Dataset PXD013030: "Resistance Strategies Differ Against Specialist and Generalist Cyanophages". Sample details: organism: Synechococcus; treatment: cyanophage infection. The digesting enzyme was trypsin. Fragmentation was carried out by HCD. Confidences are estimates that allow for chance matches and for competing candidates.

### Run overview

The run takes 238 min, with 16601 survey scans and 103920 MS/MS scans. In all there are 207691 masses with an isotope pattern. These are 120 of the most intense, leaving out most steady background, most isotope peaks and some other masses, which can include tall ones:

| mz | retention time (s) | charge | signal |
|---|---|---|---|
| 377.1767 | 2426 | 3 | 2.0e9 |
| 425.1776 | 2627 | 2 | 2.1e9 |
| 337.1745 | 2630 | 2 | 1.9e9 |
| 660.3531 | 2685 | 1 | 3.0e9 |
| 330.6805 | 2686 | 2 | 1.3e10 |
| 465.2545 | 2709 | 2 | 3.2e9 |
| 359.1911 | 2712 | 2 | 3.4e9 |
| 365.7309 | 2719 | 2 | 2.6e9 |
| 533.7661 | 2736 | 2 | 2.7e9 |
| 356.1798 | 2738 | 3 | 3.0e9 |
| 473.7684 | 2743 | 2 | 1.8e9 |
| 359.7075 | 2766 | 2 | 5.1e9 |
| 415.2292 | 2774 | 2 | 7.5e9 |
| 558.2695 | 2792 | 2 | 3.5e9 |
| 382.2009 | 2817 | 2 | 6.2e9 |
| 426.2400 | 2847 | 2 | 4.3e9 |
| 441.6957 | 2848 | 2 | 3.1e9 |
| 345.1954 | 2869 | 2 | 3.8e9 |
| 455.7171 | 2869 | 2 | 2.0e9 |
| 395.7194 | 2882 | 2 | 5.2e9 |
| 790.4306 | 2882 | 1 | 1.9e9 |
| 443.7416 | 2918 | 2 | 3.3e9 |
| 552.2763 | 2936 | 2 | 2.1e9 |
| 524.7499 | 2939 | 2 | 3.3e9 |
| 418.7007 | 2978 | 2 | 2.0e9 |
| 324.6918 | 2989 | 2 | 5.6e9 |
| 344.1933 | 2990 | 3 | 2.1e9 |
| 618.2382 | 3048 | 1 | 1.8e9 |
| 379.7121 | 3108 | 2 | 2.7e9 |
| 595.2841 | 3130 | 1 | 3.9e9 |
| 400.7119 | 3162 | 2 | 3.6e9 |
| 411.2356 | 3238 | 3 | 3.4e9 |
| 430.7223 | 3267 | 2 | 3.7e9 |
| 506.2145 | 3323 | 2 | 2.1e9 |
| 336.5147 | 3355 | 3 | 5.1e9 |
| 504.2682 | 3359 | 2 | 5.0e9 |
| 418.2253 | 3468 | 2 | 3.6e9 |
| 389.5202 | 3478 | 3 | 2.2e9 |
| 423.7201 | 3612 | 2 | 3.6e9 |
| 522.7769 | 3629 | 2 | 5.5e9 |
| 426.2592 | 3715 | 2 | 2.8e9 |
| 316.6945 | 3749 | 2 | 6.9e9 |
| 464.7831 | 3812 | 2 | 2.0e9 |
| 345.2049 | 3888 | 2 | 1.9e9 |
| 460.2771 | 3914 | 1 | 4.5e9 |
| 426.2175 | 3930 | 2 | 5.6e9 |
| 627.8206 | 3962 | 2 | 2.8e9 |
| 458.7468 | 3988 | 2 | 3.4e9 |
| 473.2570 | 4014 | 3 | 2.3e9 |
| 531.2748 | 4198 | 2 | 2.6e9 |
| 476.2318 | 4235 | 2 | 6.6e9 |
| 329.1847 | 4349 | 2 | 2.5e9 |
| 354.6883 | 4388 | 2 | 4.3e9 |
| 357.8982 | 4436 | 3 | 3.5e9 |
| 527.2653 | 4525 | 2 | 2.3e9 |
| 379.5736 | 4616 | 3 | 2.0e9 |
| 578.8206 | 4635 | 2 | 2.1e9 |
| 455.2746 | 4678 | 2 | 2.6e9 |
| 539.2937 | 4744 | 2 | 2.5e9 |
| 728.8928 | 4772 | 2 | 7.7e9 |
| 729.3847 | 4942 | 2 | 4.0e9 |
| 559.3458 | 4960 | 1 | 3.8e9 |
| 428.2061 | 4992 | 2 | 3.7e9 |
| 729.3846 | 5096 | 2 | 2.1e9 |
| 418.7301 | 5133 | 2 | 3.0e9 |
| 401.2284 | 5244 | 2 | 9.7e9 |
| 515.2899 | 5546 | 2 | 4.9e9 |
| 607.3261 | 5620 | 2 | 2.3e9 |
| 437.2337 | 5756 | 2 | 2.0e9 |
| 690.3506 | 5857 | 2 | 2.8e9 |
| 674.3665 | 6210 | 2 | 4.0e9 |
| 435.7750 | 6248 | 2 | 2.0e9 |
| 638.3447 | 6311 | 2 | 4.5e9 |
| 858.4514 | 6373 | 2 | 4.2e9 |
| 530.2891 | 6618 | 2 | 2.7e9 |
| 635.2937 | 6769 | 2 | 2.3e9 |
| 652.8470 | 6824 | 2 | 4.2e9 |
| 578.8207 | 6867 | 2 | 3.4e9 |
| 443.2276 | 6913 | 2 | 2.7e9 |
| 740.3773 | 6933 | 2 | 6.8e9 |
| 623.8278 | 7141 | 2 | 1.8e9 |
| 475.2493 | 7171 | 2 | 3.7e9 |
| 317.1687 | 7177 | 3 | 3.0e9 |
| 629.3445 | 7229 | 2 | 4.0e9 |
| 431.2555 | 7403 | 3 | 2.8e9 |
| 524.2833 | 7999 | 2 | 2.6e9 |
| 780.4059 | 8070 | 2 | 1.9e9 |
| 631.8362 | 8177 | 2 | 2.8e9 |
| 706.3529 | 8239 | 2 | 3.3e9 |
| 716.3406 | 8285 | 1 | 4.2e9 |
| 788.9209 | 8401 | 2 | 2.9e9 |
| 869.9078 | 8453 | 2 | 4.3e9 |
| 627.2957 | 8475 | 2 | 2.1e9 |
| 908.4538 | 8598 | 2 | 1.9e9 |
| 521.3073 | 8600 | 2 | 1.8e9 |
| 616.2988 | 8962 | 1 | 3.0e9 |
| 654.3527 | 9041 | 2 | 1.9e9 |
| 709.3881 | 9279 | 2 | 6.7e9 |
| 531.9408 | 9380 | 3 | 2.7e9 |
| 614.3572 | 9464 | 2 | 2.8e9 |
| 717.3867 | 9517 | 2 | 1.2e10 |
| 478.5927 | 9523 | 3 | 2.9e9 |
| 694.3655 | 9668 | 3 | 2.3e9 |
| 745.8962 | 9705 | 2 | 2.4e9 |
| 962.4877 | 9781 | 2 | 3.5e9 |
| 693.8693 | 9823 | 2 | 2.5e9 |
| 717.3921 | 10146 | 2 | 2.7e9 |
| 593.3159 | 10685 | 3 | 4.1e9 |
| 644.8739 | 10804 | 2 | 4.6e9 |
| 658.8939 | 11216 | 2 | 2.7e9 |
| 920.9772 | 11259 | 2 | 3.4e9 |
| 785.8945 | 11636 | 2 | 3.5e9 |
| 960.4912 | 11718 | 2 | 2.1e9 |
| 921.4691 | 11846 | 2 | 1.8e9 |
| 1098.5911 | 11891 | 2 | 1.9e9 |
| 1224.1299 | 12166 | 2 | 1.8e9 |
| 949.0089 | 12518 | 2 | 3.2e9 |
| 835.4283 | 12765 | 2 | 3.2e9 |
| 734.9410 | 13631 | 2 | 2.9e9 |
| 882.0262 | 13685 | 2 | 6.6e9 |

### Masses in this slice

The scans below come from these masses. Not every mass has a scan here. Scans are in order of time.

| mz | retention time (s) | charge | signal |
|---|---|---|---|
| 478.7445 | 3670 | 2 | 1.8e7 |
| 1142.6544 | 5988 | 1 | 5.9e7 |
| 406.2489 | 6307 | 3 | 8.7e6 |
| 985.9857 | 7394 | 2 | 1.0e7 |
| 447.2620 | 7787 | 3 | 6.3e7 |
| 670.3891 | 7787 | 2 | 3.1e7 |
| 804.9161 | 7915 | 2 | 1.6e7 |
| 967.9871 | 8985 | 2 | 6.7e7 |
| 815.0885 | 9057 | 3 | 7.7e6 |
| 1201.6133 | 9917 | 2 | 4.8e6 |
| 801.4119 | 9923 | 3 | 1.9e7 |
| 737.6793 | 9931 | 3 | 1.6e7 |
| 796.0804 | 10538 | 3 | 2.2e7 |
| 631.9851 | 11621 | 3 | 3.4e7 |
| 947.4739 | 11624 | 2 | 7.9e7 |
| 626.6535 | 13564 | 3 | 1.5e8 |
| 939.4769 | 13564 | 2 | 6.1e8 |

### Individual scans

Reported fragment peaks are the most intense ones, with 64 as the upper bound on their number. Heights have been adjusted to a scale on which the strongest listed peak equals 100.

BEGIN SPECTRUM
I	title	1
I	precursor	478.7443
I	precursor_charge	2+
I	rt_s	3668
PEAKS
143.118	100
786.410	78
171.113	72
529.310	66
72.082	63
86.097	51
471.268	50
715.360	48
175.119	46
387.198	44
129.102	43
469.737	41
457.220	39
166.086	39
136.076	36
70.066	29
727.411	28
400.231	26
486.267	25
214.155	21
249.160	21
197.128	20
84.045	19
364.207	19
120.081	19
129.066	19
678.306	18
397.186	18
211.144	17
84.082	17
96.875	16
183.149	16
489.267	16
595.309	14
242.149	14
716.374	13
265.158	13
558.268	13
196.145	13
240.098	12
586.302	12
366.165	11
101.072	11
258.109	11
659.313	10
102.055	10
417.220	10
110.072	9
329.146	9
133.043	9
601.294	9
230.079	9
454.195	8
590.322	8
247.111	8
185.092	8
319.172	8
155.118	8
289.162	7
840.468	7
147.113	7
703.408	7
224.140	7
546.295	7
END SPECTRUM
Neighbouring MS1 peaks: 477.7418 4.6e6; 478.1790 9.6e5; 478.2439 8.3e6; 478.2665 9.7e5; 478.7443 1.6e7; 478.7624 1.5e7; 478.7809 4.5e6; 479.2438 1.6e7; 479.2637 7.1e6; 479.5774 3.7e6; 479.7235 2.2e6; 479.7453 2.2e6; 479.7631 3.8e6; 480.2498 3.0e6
Marked peaks: 175.12 -> y1 +R; 387.20 -> y3 +PD; 486.27 -> y4 +V; 601.29 -> y5 +D; 242.15 -> b2 +QI; 224.14 -> b2-H2O; 454.20 -> b4-NH3; 101.07 -> a1; 214.16 -> a2; 469.74 -> parent-H2O++; 329.15 -> int. NDV; 70.07 -> imm. P; 72.08 -> imm. V; 84.05 -> imm. Q-NH3; 86.10 -> imm. L/I
Ranked matches:
- QINDVPDR	0.98

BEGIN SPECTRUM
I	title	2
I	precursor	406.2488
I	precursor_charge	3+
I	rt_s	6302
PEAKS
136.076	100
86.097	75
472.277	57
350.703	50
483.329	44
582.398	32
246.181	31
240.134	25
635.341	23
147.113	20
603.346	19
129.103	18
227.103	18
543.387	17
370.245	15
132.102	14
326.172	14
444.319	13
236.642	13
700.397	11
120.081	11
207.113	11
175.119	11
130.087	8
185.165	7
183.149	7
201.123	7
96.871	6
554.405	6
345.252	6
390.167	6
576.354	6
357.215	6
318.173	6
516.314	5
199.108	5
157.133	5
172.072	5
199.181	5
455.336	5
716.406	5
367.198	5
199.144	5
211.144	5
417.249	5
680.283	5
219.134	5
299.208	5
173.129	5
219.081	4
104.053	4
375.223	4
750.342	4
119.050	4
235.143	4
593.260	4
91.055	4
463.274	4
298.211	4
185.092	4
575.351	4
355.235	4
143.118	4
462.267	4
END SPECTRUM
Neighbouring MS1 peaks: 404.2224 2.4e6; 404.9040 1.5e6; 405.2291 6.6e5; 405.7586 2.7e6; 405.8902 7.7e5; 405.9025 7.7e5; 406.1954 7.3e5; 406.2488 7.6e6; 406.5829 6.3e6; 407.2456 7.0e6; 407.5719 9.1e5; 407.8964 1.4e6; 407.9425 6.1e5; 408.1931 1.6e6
Marked peaks: 147.11 -> y1 +K; 246.18 -> y2 +V; 375.22 -> y3 +E; 472.28 -> y4 +P; 236.64 -> y4++; 635.34 -> y5 +Y; 318.17 -> y5++; 299.21 -> b3 +KAV; 370.25 -> b4 +A; 483.33 -> b5 +L; 582.40 -> b6 +V; 129.10 -> y1-H2O; 130.09 -> y1-NH3; 357.22 -> y3-H2O; 455.34 -> a5; 554.41 -> a6; 199.11 -> int. PE-CO; 227.10 -> int. PE; 326.17 -> int. PEV; 355.24 -> int. AVAL; 390.17 -> int. YPE; 86.10 -> imm. L/I; 136.08 -> imm. Y
Ranked matches:
- KAVALVYPEVK	0.99

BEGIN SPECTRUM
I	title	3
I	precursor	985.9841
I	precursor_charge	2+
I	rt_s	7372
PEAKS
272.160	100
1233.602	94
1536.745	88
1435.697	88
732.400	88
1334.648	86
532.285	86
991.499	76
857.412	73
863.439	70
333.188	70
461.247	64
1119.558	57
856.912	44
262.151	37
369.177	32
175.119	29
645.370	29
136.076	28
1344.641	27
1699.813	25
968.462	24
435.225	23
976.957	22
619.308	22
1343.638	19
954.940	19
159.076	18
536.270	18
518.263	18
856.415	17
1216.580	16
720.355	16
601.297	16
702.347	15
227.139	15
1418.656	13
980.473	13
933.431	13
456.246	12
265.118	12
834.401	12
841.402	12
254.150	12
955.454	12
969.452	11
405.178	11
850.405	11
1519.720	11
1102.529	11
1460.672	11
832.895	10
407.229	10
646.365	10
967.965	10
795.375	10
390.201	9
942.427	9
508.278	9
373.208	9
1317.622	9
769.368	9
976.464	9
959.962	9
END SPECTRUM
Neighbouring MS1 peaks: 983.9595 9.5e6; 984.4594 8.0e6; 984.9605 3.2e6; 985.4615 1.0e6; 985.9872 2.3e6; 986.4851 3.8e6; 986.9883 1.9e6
Marked peaks: 175.12 -> y1 +R; 262.15 -> y2 +S; 333.19 -> y3 +A; 461.25 -> y4 +Q; 532.29 -> y5 +A; 645.37 -> y6 +L; 732.40 -> y7 +S; 863.44 -> y8 +M; 991.50 -> y9 +Q; 1119.56 -> y10 +Q; 1233.60 -> y11 +N; 1334.65 -> y12 +T; 1435.70 -> y13 +T; 1536.75 -> y14 +T; 1699.81 -> y15 +Y; 850.41 -> y15++; 159.08 -> b2 +SA; 272.16 -> b3 +I; 435.23 -> b4 +Y; 536.27 -> b5 +T; 980.47 -> b9; 1102.53 -> y10-NH3; 1216.58 -> y11-NH3; 1317.62 -> y12-NH3; 1519.72 -> y14-NH3; 841.40 -> y15-H2O++; 254.15 -> b3-H2O; 518.26 -> b5-H2O; 619.31 -> b6-H2O; 720.36 -> b7-H2O; 834.40 -> b8-H2O; 407.23 -> a4; 508.28 -> a5; 265.12 -> int. YT; 136.08 -> imm. Y
Ranked matches:
- SAIYTTTNQQMSLAQASR	0.99

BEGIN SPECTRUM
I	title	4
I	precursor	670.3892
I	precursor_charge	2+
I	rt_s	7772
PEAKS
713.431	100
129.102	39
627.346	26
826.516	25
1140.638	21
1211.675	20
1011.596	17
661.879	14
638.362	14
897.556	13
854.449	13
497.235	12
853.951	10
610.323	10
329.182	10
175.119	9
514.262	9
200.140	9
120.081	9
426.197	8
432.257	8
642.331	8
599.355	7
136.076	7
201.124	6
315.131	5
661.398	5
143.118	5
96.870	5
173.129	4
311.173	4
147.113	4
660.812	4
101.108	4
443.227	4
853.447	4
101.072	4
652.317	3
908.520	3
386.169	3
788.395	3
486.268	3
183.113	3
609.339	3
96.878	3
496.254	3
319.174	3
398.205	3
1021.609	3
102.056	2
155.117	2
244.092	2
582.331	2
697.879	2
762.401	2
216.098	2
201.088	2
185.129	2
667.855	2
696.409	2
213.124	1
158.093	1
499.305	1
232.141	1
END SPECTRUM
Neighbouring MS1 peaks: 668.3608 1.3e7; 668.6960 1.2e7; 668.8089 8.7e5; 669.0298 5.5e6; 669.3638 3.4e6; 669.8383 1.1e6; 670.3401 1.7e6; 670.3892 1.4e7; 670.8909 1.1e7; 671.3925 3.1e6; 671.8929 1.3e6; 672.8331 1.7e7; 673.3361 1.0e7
Marked peaks: 175.12 -> y1 +R; 232.14 -> y2 +G; 319.17 -> y3 +S; 432.26 -> y4 +L; 713.43 -> y7 +PAI; 826.52 -> y8 +L; 897.56 -> y9 +A; 1011.60 -> y10 +N; 1140.64 -> y11 +E; 1211.68 -> y12 +A; 200.14 -> b2 +KA; 329.18 -> b3 +E; 443.23 -> b4 +N; 514.26 -> b5 +A; 627.35 -> b6 +L; 908.52 -> b9 +PAI; 1021.61 -> b10 +L; 158.09 -> y1-NH3; 599.36 -> y6-NH3; 696.41 -> y7-NH3; 183.11 -> b2-NH3; 311.17 -> b3-H2O; 426.20 -> b4-NH3; 496.25 -> b5-H2O; 497.24 -> b5-NH3; 609.34 -> b6-H2O; 610.32 -> b6-NH3; 101.11 -> a1; 486.27 -> a5; 661.88 -> parent-NH3++; 173.13 -> int. LS-CO; 185.13 -> int. AL; 201.09 -> int. AE; 201.12 -> int. LS; 216.10 -> int. EN-CO; 244.09 -> int. EN; 315.13 -> int. AEN; 386.17 -> int. AENA; 102.06 -> imm. E
Ranked matches:
- KAENALPAILSGR	0.99

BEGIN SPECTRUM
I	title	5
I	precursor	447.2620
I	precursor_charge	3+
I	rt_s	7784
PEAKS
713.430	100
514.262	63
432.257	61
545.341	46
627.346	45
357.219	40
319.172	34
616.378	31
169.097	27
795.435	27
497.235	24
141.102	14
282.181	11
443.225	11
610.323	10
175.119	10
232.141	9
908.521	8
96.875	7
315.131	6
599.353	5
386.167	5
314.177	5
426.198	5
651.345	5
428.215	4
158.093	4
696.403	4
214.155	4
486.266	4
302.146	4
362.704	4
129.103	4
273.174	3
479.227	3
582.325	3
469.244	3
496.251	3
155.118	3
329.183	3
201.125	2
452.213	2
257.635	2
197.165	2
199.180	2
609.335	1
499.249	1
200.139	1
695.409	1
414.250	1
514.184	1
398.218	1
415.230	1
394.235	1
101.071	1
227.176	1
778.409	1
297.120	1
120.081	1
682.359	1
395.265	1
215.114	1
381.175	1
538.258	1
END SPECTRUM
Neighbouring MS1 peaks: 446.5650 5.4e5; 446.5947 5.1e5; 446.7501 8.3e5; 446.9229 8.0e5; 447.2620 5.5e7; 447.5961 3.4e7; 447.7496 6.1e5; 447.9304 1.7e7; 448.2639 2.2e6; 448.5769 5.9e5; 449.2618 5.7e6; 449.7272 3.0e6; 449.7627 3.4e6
The same neutral mass as scan 4, at another charge and at about the same time. Shared peaks include that scan's b5, b6, b9, y1, y2, y3, y4 and y7.
Marked peaks: 175.12 -> y1 +R; 232.14 -> y2 +G; 319.17 -> y3 +S; 432.26 -> y4 +L; 545.34 -> y5 +I; 273.17 -> y5++; 616.38 -> y6 +A; 713.43 -> y7 +P; 357.22 -> y7++; 200.14 -> b2 +KA; 329.18 -> b3 +E; 443.23 -> b4 +N; 514.26 -> b5 +A; 257.64 -> b5++; 627.35 -> b6 +L; 314.18 -> b6++; 362.70 -> b7++ +P; 795.44 -> b8 +A; 398.22 -> b8++; 908.52 -> b9 +I; 158.09 -> y1-NH3; 215.11 -> y2-NH3; 302.15 -> y3-NH3; 414.25 -> y4-H2O; 415.23 -> y4-NH3; 599.35 -> y6-NH3; 696.40 -> y7-NH3; 426.20 -> b4-NH3; 496.25 -> b5-H2O; 497.24 -> b5-NH3; 609.34 -> b6-H2O; 610.32 -> b6-NH3; 778.41 -> b8-NH3; 486.27 -> a5; 141.10 -> int. PA-CO; 169.10 -> int. PA; 199.18 -> int. IL-CO; 201.13 -> int. LS; 227.18 -> int. IL; 282.18 -> int. ALP; 297.12 -> int. AEN-H2O; 315.13 -> int. AEN; 386.17 -> int. AENA; 395.27 -> int. LPAI; 428.22 -> int. ENAL
Ranked matches:
- KAENALPAILSGR	0.99

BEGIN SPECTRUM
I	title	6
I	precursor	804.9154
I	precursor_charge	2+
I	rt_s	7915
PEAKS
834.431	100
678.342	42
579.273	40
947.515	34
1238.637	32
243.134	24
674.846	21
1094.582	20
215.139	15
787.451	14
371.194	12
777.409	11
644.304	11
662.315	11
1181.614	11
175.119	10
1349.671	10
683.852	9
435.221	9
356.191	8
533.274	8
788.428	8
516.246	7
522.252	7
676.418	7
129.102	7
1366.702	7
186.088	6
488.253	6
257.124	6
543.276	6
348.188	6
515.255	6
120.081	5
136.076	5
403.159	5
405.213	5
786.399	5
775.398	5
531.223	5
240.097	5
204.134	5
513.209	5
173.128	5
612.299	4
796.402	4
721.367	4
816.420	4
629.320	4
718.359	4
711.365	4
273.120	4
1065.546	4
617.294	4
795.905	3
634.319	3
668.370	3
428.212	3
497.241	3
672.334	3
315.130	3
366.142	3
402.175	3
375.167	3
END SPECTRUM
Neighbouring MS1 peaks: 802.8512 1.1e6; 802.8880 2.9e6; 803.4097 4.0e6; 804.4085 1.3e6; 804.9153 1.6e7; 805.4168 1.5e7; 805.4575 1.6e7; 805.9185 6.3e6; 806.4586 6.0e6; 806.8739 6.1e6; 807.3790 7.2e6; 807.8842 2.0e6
Marked peaks: 204.13 -> y2 +GK; 348.19 -> y4 +GS; 435.22 -> y5 +S; 522.25 -> y6 +S; 579.27 -> y7 +G; 678.34 -> y8 +V; 777.41 -> y9 +V; 834.43 -> y10 +G; 947.52 -> y11 +I; 1094.58 -> y12 +F; 1181.61 -> y13 +S; 1238.64 -> y14 +G; 1366.70 -> y15 +Q; 683.85 -> y15++; 243.13 -> b2 +IE; 371.19 -> b3 +Q; 428.21 -> b4 +G; 662.32 -> b6 +SF; 775.40 -> b7 +I; 129.10 -> y1-H2O; 816.42 -> y10-H2O; 1349.67 -> y15-NH3; 674.85 -> y15-H2O++; 644.30 -> b6-H2O; 215.14 -> a2; 634.32 -> a6; 795.91 -> parent-H2O++; 796.40 -> parent-NH3++; 186.09 -> int. QG; 273.12 -> int. QGS; 315.13 -> int. EQG; 405.21 -> int. GSFI; 120.08 -> imm. F
Ranked matches:
- IEQGSFIGVVGSSGSGK	0.99

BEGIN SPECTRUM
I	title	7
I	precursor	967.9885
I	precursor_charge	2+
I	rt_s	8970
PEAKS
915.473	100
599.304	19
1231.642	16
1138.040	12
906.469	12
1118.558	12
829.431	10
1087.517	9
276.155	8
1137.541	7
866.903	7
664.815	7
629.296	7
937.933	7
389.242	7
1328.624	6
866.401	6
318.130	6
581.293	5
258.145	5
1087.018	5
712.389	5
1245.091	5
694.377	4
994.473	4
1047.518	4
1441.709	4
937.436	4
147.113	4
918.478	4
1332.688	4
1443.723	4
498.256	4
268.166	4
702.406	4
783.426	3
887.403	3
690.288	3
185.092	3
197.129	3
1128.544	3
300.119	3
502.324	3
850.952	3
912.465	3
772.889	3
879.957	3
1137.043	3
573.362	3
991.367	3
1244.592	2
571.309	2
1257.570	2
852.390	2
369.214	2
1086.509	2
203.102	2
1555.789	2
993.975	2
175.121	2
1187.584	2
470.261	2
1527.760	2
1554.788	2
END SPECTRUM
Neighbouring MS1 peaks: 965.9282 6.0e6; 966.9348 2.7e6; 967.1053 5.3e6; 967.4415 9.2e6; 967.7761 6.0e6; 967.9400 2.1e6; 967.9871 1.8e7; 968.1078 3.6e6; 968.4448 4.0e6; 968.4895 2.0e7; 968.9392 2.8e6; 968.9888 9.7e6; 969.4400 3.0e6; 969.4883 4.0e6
Marked peaks: 147.11 -> y1 +K; 276.16 -> y2 +E; 389.24 -> y3 +I; 502.32 -> y4 +L; 573.36 -> y5 +A; 702.41 -> y6 +E; 918.48 -> y8 +TD; 1047.52 -> y9 +E; 1231.64 -> y11 +IA; 1332.69 -> y12 +T; 258.15 -> y2-H2O; 1443.72 -> y13-H2O; 268.17 -> b3-H2O
Ranked matches:
- ATLM[Carbamidomethyl]ETIAETDEALIEK	0.45
- [Carbamidomethyl]-ATLMETIAETDEALIEK	0.30

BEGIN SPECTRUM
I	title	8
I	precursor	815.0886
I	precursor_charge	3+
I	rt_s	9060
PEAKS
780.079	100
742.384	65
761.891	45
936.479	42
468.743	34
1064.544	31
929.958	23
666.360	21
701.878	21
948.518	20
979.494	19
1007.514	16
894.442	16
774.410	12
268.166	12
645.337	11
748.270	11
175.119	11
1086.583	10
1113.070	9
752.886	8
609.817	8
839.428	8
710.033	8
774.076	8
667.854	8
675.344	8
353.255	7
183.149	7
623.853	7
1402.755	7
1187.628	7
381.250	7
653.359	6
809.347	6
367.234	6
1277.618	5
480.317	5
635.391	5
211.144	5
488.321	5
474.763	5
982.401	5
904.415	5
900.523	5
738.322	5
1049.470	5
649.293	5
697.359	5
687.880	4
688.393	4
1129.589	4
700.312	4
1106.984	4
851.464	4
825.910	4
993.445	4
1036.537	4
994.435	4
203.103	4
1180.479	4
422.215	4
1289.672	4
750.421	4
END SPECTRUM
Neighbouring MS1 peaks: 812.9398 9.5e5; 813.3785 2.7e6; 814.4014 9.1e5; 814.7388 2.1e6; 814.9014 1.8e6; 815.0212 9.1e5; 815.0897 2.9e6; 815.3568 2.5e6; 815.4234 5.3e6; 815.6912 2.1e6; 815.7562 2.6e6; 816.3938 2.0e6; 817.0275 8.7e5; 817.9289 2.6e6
Marked peaks: none made
Ranked matches: no peptide assigned

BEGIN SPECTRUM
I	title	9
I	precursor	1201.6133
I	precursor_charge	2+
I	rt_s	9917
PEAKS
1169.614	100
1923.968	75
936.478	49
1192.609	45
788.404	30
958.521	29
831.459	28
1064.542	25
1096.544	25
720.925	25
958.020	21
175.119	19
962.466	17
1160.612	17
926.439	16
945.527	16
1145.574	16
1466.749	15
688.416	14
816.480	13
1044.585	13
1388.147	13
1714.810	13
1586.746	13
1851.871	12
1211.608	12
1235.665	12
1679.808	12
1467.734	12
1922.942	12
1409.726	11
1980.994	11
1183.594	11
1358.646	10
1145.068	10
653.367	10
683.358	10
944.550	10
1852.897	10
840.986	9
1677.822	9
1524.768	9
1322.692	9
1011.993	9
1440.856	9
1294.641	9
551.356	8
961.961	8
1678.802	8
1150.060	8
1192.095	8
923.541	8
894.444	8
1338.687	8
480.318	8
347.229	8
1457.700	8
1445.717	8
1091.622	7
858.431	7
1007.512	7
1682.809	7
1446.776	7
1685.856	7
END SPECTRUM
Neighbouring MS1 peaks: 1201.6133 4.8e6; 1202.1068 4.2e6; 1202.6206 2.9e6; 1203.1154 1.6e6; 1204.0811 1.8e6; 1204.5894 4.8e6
Marked peaks: 175.12 -> y1 +R; 653.37 -> y5; 936.48 -> y8 +PGE; 1007.51 -> y9 +A; 1064.54 -> y10 +G; 1211.61 -> y11 +F; 1358.65 -> y12 +M[Oxidation]; 1457.70 -> y13 +V; 1586.75 -> y14 +E; 1714.81 -> y15 +Q; 1851.87 -> y16 +H; 926.44 -> y16++; 961.96 -> y17++ +A; 1096.54 -> y20++ +GLV; 1145.07 -> y21++ +P; 480.32 -> b5; 551.36 -> b6 +A; 688.42 -> b7 +H; 816.48 -> b8 +Q; 945.53 -> b9 +E; 1044.59 -> b10 +V; 1338.69 -> b12 +M[Oxidation]F; 1466.75 -> b14 +GA; 1294.64 -> y12-CH4SO; 894.44 -> y16-CH4SO++; 1685.86 -> b17-CH4SO; 1169.61 -> parent-CH4SO++; 1192.61 -> parent-H2O++; 962.47 -> y17++ isotope; 1145.57 -> y21++ isotope
Ranked matches:
- LPGLVAHQEVM[Oxidation]FGAPGETYTLR	0.99

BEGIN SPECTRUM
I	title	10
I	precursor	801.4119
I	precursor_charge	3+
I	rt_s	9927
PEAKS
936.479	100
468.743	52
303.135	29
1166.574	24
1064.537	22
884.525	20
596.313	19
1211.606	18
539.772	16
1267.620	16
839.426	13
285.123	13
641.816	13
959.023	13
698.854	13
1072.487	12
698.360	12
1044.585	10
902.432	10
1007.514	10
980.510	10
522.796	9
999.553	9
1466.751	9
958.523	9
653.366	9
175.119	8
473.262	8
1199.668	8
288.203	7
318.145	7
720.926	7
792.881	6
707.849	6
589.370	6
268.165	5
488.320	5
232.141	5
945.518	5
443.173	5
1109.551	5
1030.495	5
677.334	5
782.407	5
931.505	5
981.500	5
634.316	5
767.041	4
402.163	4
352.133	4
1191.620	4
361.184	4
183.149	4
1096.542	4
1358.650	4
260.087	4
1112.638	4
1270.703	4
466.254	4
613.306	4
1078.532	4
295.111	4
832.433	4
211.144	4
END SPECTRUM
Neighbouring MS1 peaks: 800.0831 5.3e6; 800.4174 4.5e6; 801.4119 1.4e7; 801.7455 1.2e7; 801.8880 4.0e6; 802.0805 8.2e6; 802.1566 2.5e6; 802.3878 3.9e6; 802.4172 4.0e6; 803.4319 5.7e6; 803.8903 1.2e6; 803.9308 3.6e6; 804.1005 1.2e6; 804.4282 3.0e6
The same neutral mass as scan 9, in a different charge state and at about the same time. Recurring here: that scan's y1, y5, y8, y9, y10, y11, y12 and y20++.
Marked peaks: 175.12 -> y1 +R; 288.20 -> y2 +L; 653.37 -> y5 +TYT; 782.41 -> y6 +E; 839.43 -> y7 +G; 936.48 -> y8 +P; 468.74 -> y8++; 1007.51 -> y9 +A; 1064.54 -> y10 +G; 1211.61 -> y11 +F; 1358.65 -> y12 +M[Oxidation]; 1096.54 -> y20++; 211.14 -> b2 +LP; 268.17 -> b3 +G; 945.52 -> b9; 473.26 -> b9++; 1044.59 -> b10 +V; 522.80 -> b10++; 1191.62 -> b11 +M[Oxidation]; 596.31 -> b11++; 698.36 -> b13++ +FG; 1466.75 -> b14 +A; 183.15 -> a2; 295.11 -> int. M[Oxidation]F; 352.13 -> int. M[Oxidation]FG
Ranked matches:
- LPGLVAHQEVM[Oxidation]FGAPGETYTLR	0.99

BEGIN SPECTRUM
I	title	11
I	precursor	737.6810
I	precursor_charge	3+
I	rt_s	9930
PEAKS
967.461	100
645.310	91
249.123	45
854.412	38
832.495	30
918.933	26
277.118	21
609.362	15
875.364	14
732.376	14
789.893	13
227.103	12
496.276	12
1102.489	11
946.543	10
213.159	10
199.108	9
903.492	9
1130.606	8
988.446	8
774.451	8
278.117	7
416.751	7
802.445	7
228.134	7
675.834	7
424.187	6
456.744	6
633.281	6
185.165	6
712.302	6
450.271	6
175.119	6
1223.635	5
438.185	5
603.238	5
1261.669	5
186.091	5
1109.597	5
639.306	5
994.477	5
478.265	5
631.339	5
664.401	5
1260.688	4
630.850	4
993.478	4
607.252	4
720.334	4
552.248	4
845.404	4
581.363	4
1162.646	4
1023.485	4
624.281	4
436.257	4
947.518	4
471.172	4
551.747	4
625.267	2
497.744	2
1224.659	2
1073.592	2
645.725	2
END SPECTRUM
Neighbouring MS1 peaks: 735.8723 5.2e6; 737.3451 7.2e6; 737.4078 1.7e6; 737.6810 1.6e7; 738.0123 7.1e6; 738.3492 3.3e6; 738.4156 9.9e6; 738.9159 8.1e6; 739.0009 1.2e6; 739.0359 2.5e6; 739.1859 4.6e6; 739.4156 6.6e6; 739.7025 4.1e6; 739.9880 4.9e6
Marked peaks: 175.12 -> y1 +R; 675.83 -> y10++; 732.38 -> y11++ +L; 789.89 -> y12++ +D; 854.41 -> y13++ +E; 918.93 -> y14++ +E; 967.46 -> y15++ +P; 645.31 -> y15+++; 277.12 -> b2 +FE; 845.40 -> y13-H2O++; 249.12 -> a2; 471.17 -> int. PEED
Ranked matches:
- FEPEEDLEYVELEEQRR with an M+1 precursor	0.90

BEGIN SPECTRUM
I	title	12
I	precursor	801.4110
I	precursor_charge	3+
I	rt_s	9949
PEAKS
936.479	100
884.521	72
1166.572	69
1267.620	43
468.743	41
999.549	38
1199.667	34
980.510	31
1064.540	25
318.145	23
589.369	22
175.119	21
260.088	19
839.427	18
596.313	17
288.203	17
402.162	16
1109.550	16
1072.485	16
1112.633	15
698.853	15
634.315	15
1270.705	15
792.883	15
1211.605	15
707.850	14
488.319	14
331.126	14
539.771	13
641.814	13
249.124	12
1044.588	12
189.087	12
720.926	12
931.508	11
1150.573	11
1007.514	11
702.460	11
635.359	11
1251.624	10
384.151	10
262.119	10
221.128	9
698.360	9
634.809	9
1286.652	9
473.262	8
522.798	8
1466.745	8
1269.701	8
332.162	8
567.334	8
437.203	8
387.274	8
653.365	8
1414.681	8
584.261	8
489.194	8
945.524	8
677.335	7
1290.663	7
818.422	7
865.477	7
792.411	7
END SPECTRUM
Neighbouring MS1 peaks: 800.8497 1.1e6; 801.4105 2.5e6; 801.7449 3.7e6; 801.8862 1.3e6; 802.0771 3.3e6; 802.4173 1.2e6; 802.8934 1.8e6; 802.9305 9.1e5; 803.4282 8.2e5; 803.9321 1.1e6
The same neutral mass as scan 9, in a different charge state. Recurring here: that scan's b10, b14, y1, y5, y8, y9, y10 and y11.
Marked peaks: 175.12 -> y1 +R; 288.20 -> y2 +L; 653.37 -> y5 +TYT; 839.43 -> y7 +GE; 936.48 -> y8 +P; 468.74 -> y8++; 1007.51 -> y9 +A; 1064.54 -> y10 +G; 1211.61 -> y11 +F; 945.52 -> b9; 473.26 -> b9++; 1044.59 -> b10 +V; 522.80 -> b10++; 596.31 -> b11++ +M[Oxidation]; 698.36 -> b13++ +FG; 1466.75 -> b14 +A; 635.36 -> y5-H2O
Ranked matches:
- LPGLVAHQEVM[Oxidation]FGAPGETYTLR	0.90

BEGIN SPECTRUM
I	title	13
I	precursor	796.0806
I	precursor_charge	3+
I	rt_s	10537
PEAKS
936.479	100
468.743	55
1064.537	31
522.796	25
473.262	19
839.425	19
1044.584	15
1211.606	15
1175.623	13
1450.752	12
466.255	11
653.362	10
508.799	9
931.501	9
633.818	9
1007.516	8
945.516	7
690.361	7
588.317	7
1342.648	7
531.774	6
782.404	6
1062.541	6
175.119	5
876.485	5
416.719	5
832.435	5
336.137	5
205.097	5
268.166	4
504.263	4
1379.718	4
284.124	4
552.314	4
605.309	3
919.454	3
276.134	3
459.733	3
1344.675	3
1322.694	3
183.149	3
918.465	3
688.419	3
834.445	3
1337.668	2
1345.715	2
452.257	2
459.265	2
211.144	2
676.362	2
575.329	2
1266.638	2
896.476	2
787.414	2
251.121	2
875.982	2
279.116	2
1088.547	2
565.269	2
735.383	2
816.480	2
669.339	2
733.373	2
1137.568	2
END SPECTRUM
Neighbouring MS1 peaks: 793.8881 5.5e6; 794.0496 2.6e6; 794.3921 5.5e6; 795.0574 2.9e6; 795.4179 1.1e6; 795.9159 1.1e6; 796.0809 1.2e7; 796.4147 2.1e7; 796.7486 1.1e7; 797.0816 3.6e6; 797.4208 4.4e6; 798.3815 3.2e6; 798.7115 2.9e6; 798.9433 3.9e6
Compared with scan 12, the neutral mass is about 15.99 Da lighter. Shared peaks include scan 12's y1, y5, y7, y8, y8++, y9, y10 and y11. Moved by the same mass, divided by the ion's charge: scan 12's b11++ to 588.32, b13++ to 690.36, b14 to 1450.75.
Marked peaks: 175.12 -> y1 +R; 552.31 -> y4 +YTL; 653.36 -> y5 +T; 782.40 -> y6 +E; 839.43 -> y7 +G; 936.48 -> y8 +P; 468.74 -> y8++; 1007.52 -> y9 +A; 504.26 -> y9++; 1064.54 -> y10 +G; 1211.61 -> y11 +F; 1342.65 -> y12 +M; 1088.55 -> y20++; 211.14 -> b2 +LP; 268.17 -> b3 +G; 688.42 -> b7; 816.48 -> b8 +Q; 945.52 -> b9 +E; 473.26 -> b9++; 1044.58 -> b10 +V; 522.80 -> b10++; 1175.62 -> b11 +M; 588.32 -> b11++; 1322.69 -> b12 +F; 1379.72 -> b13 +G; 690.36 -> b13++; 1450.75 -> b14 +A; 918.47 -> y8-H2O; 919.45 -> y8-NH3; 459.73 -> y8-H2O++; 183.15 -> a2; 205.10 -> int. FG; 251.12 -> int. MF-CO; 276.13 -> int. FGA; 279.12 -> int. MF; 284.12 -> int. PGE; 336.14 -> int. MFG; 575.33 -> int. PGLVAH
Ranked matches:
- LPGLVAHQEVMFGAPGETYTLR	0.99

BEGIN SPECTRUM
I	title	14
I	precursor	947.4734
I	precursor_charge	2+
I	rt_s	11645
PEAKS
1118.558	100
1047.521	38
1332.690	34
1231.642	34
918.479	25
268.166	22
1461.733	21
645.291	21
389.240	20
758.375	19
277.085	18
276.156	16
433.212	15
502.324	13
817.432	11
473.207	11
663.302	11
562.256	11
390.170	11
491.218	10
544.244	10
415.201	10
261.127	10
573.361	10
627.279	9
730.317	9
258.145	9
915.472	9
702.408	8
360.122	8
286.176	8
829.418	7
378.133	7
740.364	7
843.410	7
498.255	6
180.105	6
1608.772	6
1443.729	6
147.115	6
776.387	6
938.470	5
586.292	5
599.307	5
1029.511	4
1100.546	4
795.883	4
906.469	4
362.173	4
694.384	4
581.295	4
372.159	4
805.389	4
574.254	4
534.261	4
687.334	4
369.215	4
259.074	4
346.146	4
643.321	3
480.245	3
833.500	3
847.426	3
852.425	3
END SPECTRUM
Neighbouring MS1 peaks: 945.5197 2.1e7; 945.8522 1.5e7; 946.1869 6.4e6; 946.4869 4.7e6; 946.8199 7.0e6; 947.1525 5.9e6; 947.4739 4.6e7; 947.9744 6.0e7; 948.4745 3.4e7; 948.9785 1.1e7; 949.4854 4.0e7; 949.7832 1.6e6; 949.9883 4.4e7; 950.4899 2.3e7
Marked peaks: 147.12 -> y1 +K; 276.16 -> y2 +E; 389.24 -> y3 +I; 502.32 -> y4 +L; 573.36 -> y5 +A; 702.41 -> y6 +E; 817.43 -> y7 +D; 918.48 -> y8 +T; 1047.52 -> y9 +E; 1118.56 -> y10 +A; 1231.64 -> y11 +I; 1332.69 -> y12 +T; 1461.73 -> y13 +E; 1608.77 -> y14 +M[Oxidation]; 286.18 -> b3 +ATL; 433.21 -> b4 +M[Oxidation]; 562.26 -> b5 +E; 663.30 -> b6 +T; 776.39 -> b7 +I; 847.43 -> b8 +A; 258.15 -> y2-H2O; 1029.51 -> y9-H2O; 1100.55 -> y10-H2O; 1443.73 -> y13-H2O; 795.88 -> y14-H2O++; 852.43 -> y15-H2O++; 268.17 -> b3-H2O; 369.22 -> b4-CH4SO; 415.20 -> b4-H2O; 498.26 -> b5-CH4SO; 544.24 -> b5-H2O; 599.31 -> b6-CH4SO; 645.29 -> b6-H2O; 758.38 -> b7-H2O; 829.42 -> b8-H2O; 534.26 -> a5; 915.47 -> parent-CH4SO++; 938.47 -> parent-H2O++; 259.07 -> int. M[Oxidation]E-H2O; 261.13 -> int. LM[Oxidation]; 277.09 -> int. M[Oxidation]E; 360.12 -> int. M[Oxidation]ET-H2O; 362.17 -> int. TLM[Oxidation]; 372.16 -> int. LM[Oxidation]E-H2O; 378.13 -> int. M[Oxidation]ET; 390.17 -> int. LM[Oxidation]E; 491.22 -> int. TLM[Oxidation]E
Ranked matches:
- ATLM[Oxidation]ETIAETDEALIEK	0.99

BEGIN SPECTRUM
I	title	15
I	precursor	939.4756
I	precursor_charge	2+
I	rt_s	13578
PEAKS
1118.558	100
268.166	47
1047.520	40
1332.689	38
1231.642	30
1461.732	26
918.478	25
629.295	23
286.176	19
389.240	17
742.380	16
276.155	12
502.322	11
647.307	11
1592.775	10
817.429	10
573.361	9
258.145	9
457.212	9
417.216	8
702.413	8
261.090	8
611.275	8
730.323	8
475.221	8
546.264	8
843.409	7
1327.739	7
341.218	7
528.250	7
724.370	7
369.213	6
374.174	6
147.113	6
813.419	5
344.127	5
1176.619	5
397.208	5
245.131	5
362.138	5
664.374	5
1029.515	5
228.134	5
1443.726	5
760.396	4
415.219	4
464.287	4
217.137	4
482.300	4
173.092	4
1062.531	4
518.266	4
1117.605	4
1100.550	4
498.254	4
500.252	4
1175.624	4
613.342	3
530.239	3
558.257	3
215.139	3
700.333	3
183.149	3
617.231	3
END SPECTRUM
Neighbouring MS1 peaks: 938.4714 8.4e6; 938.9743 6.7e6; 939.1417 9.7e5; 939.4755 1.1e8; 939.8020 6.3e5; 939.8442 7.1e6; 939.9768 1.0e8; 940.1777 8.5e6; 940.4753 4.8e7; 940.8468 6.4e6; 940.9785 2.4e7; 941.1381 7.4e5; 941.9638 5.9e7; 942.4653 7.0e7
Against scan 14, this peptide measures about 16.00 Da lighter. The peaks in common include that scan's y5, y7, y8, y9, y10, y11, y12 and y13. Shifted by that mass: that scan's b4 to 417.22, b5 to 546.26, b6 to 647.31, b7 to 760.40, y14 to 1592.78.
Marked peaks: 147.11 -> y1 +K; 276.16 -> y2 +E; 389.24 -> y3 +I; 502.32 -> y4 +L; 573.36 -> y5 +A; 817.43 -> y7 +DE; 918.48 -> y8 +T; 1047.52 -> y9 +E; 1118.56 -> y10 +A; 1231.64 -> y11 +I; 1332.69 -> y12 +T; 1461.73 -> y13 +E; 1592.78 -> y14 +M; 173.09 -> b2 +AT; 286.18 -> b3 +L; 417.22 -> b4 +M; 546.26 -> b5 +E; 647.31 -> b6 +T; 760.40 -> b7 +I; 258.15 -> y2-H2O; 1029.52 -> y9-H2O; 1100.55 -> y10-H2O; 1443.73 -> y13-H2O; 268.17 -> b3-H2O; 528.25 -> b5-H2O; 629.30 -> b6-H2O; 742.38 -> b7-H2O; 813.42 -> b8-H2O; 518.27 -> a5; 215.14 -> int. TL; 217.14 -> int. LM-CO; 245.13 -> int. LM; 261.09 -> int. ME; 344.13 -> int. MET-H2O; 362.14 -> int. MET; 374.17 -> int. LME; 415.22 -> int. ETIA; 475.22 -> int. TLME
Ranked matches:
- ATLMETIAETDEALIEK	0.99

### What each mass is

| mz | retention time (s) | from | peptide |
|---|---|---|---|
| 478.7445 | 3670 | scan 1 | QINDVPDR |
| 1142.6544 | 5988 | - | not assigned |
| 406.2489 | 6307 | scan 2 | KAVALVYPEVK |
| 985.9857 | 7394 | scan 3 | SAIYTTTNQQMSLAQASR |
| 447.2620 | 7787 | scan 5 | KAENALPAILSGR |
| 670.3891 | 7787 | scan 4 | KAENALPAILSGR |
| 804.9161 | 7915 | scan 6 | IEQGSFIGVVGSSGSGK |
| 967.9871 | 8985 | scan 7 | ATLM[Carbamidomethyl]ETIAETDEALIEK (only a guess) |
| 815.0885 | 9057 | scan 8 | not assigned |
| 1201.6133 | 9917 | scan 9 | LPGLVAHQEVM[Oxidation]FGAPGETYTLR |
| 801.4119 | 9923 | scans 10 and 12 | LPGLVAHQEVM[Oxidation]FGAPGETYTLR |
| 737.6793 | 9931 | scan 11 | FEPEEDLEYVELEEQRR with an M+1 precursor |
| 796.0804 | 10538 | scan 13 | LPGLVAHQEVMFGAPGETYTLR |
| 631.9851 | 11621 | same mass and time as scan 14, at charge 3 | ATLM[Oxidation]ETIAETDEALIEK |
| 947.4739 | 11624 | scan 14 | ATLM[Oxidation]ETIAETDEALIEK |
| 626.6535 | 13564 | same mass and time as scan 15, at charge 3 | ATLMETIAETDEALIEK |
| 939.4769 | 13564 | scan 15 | ATLMETIAETDEALIEK |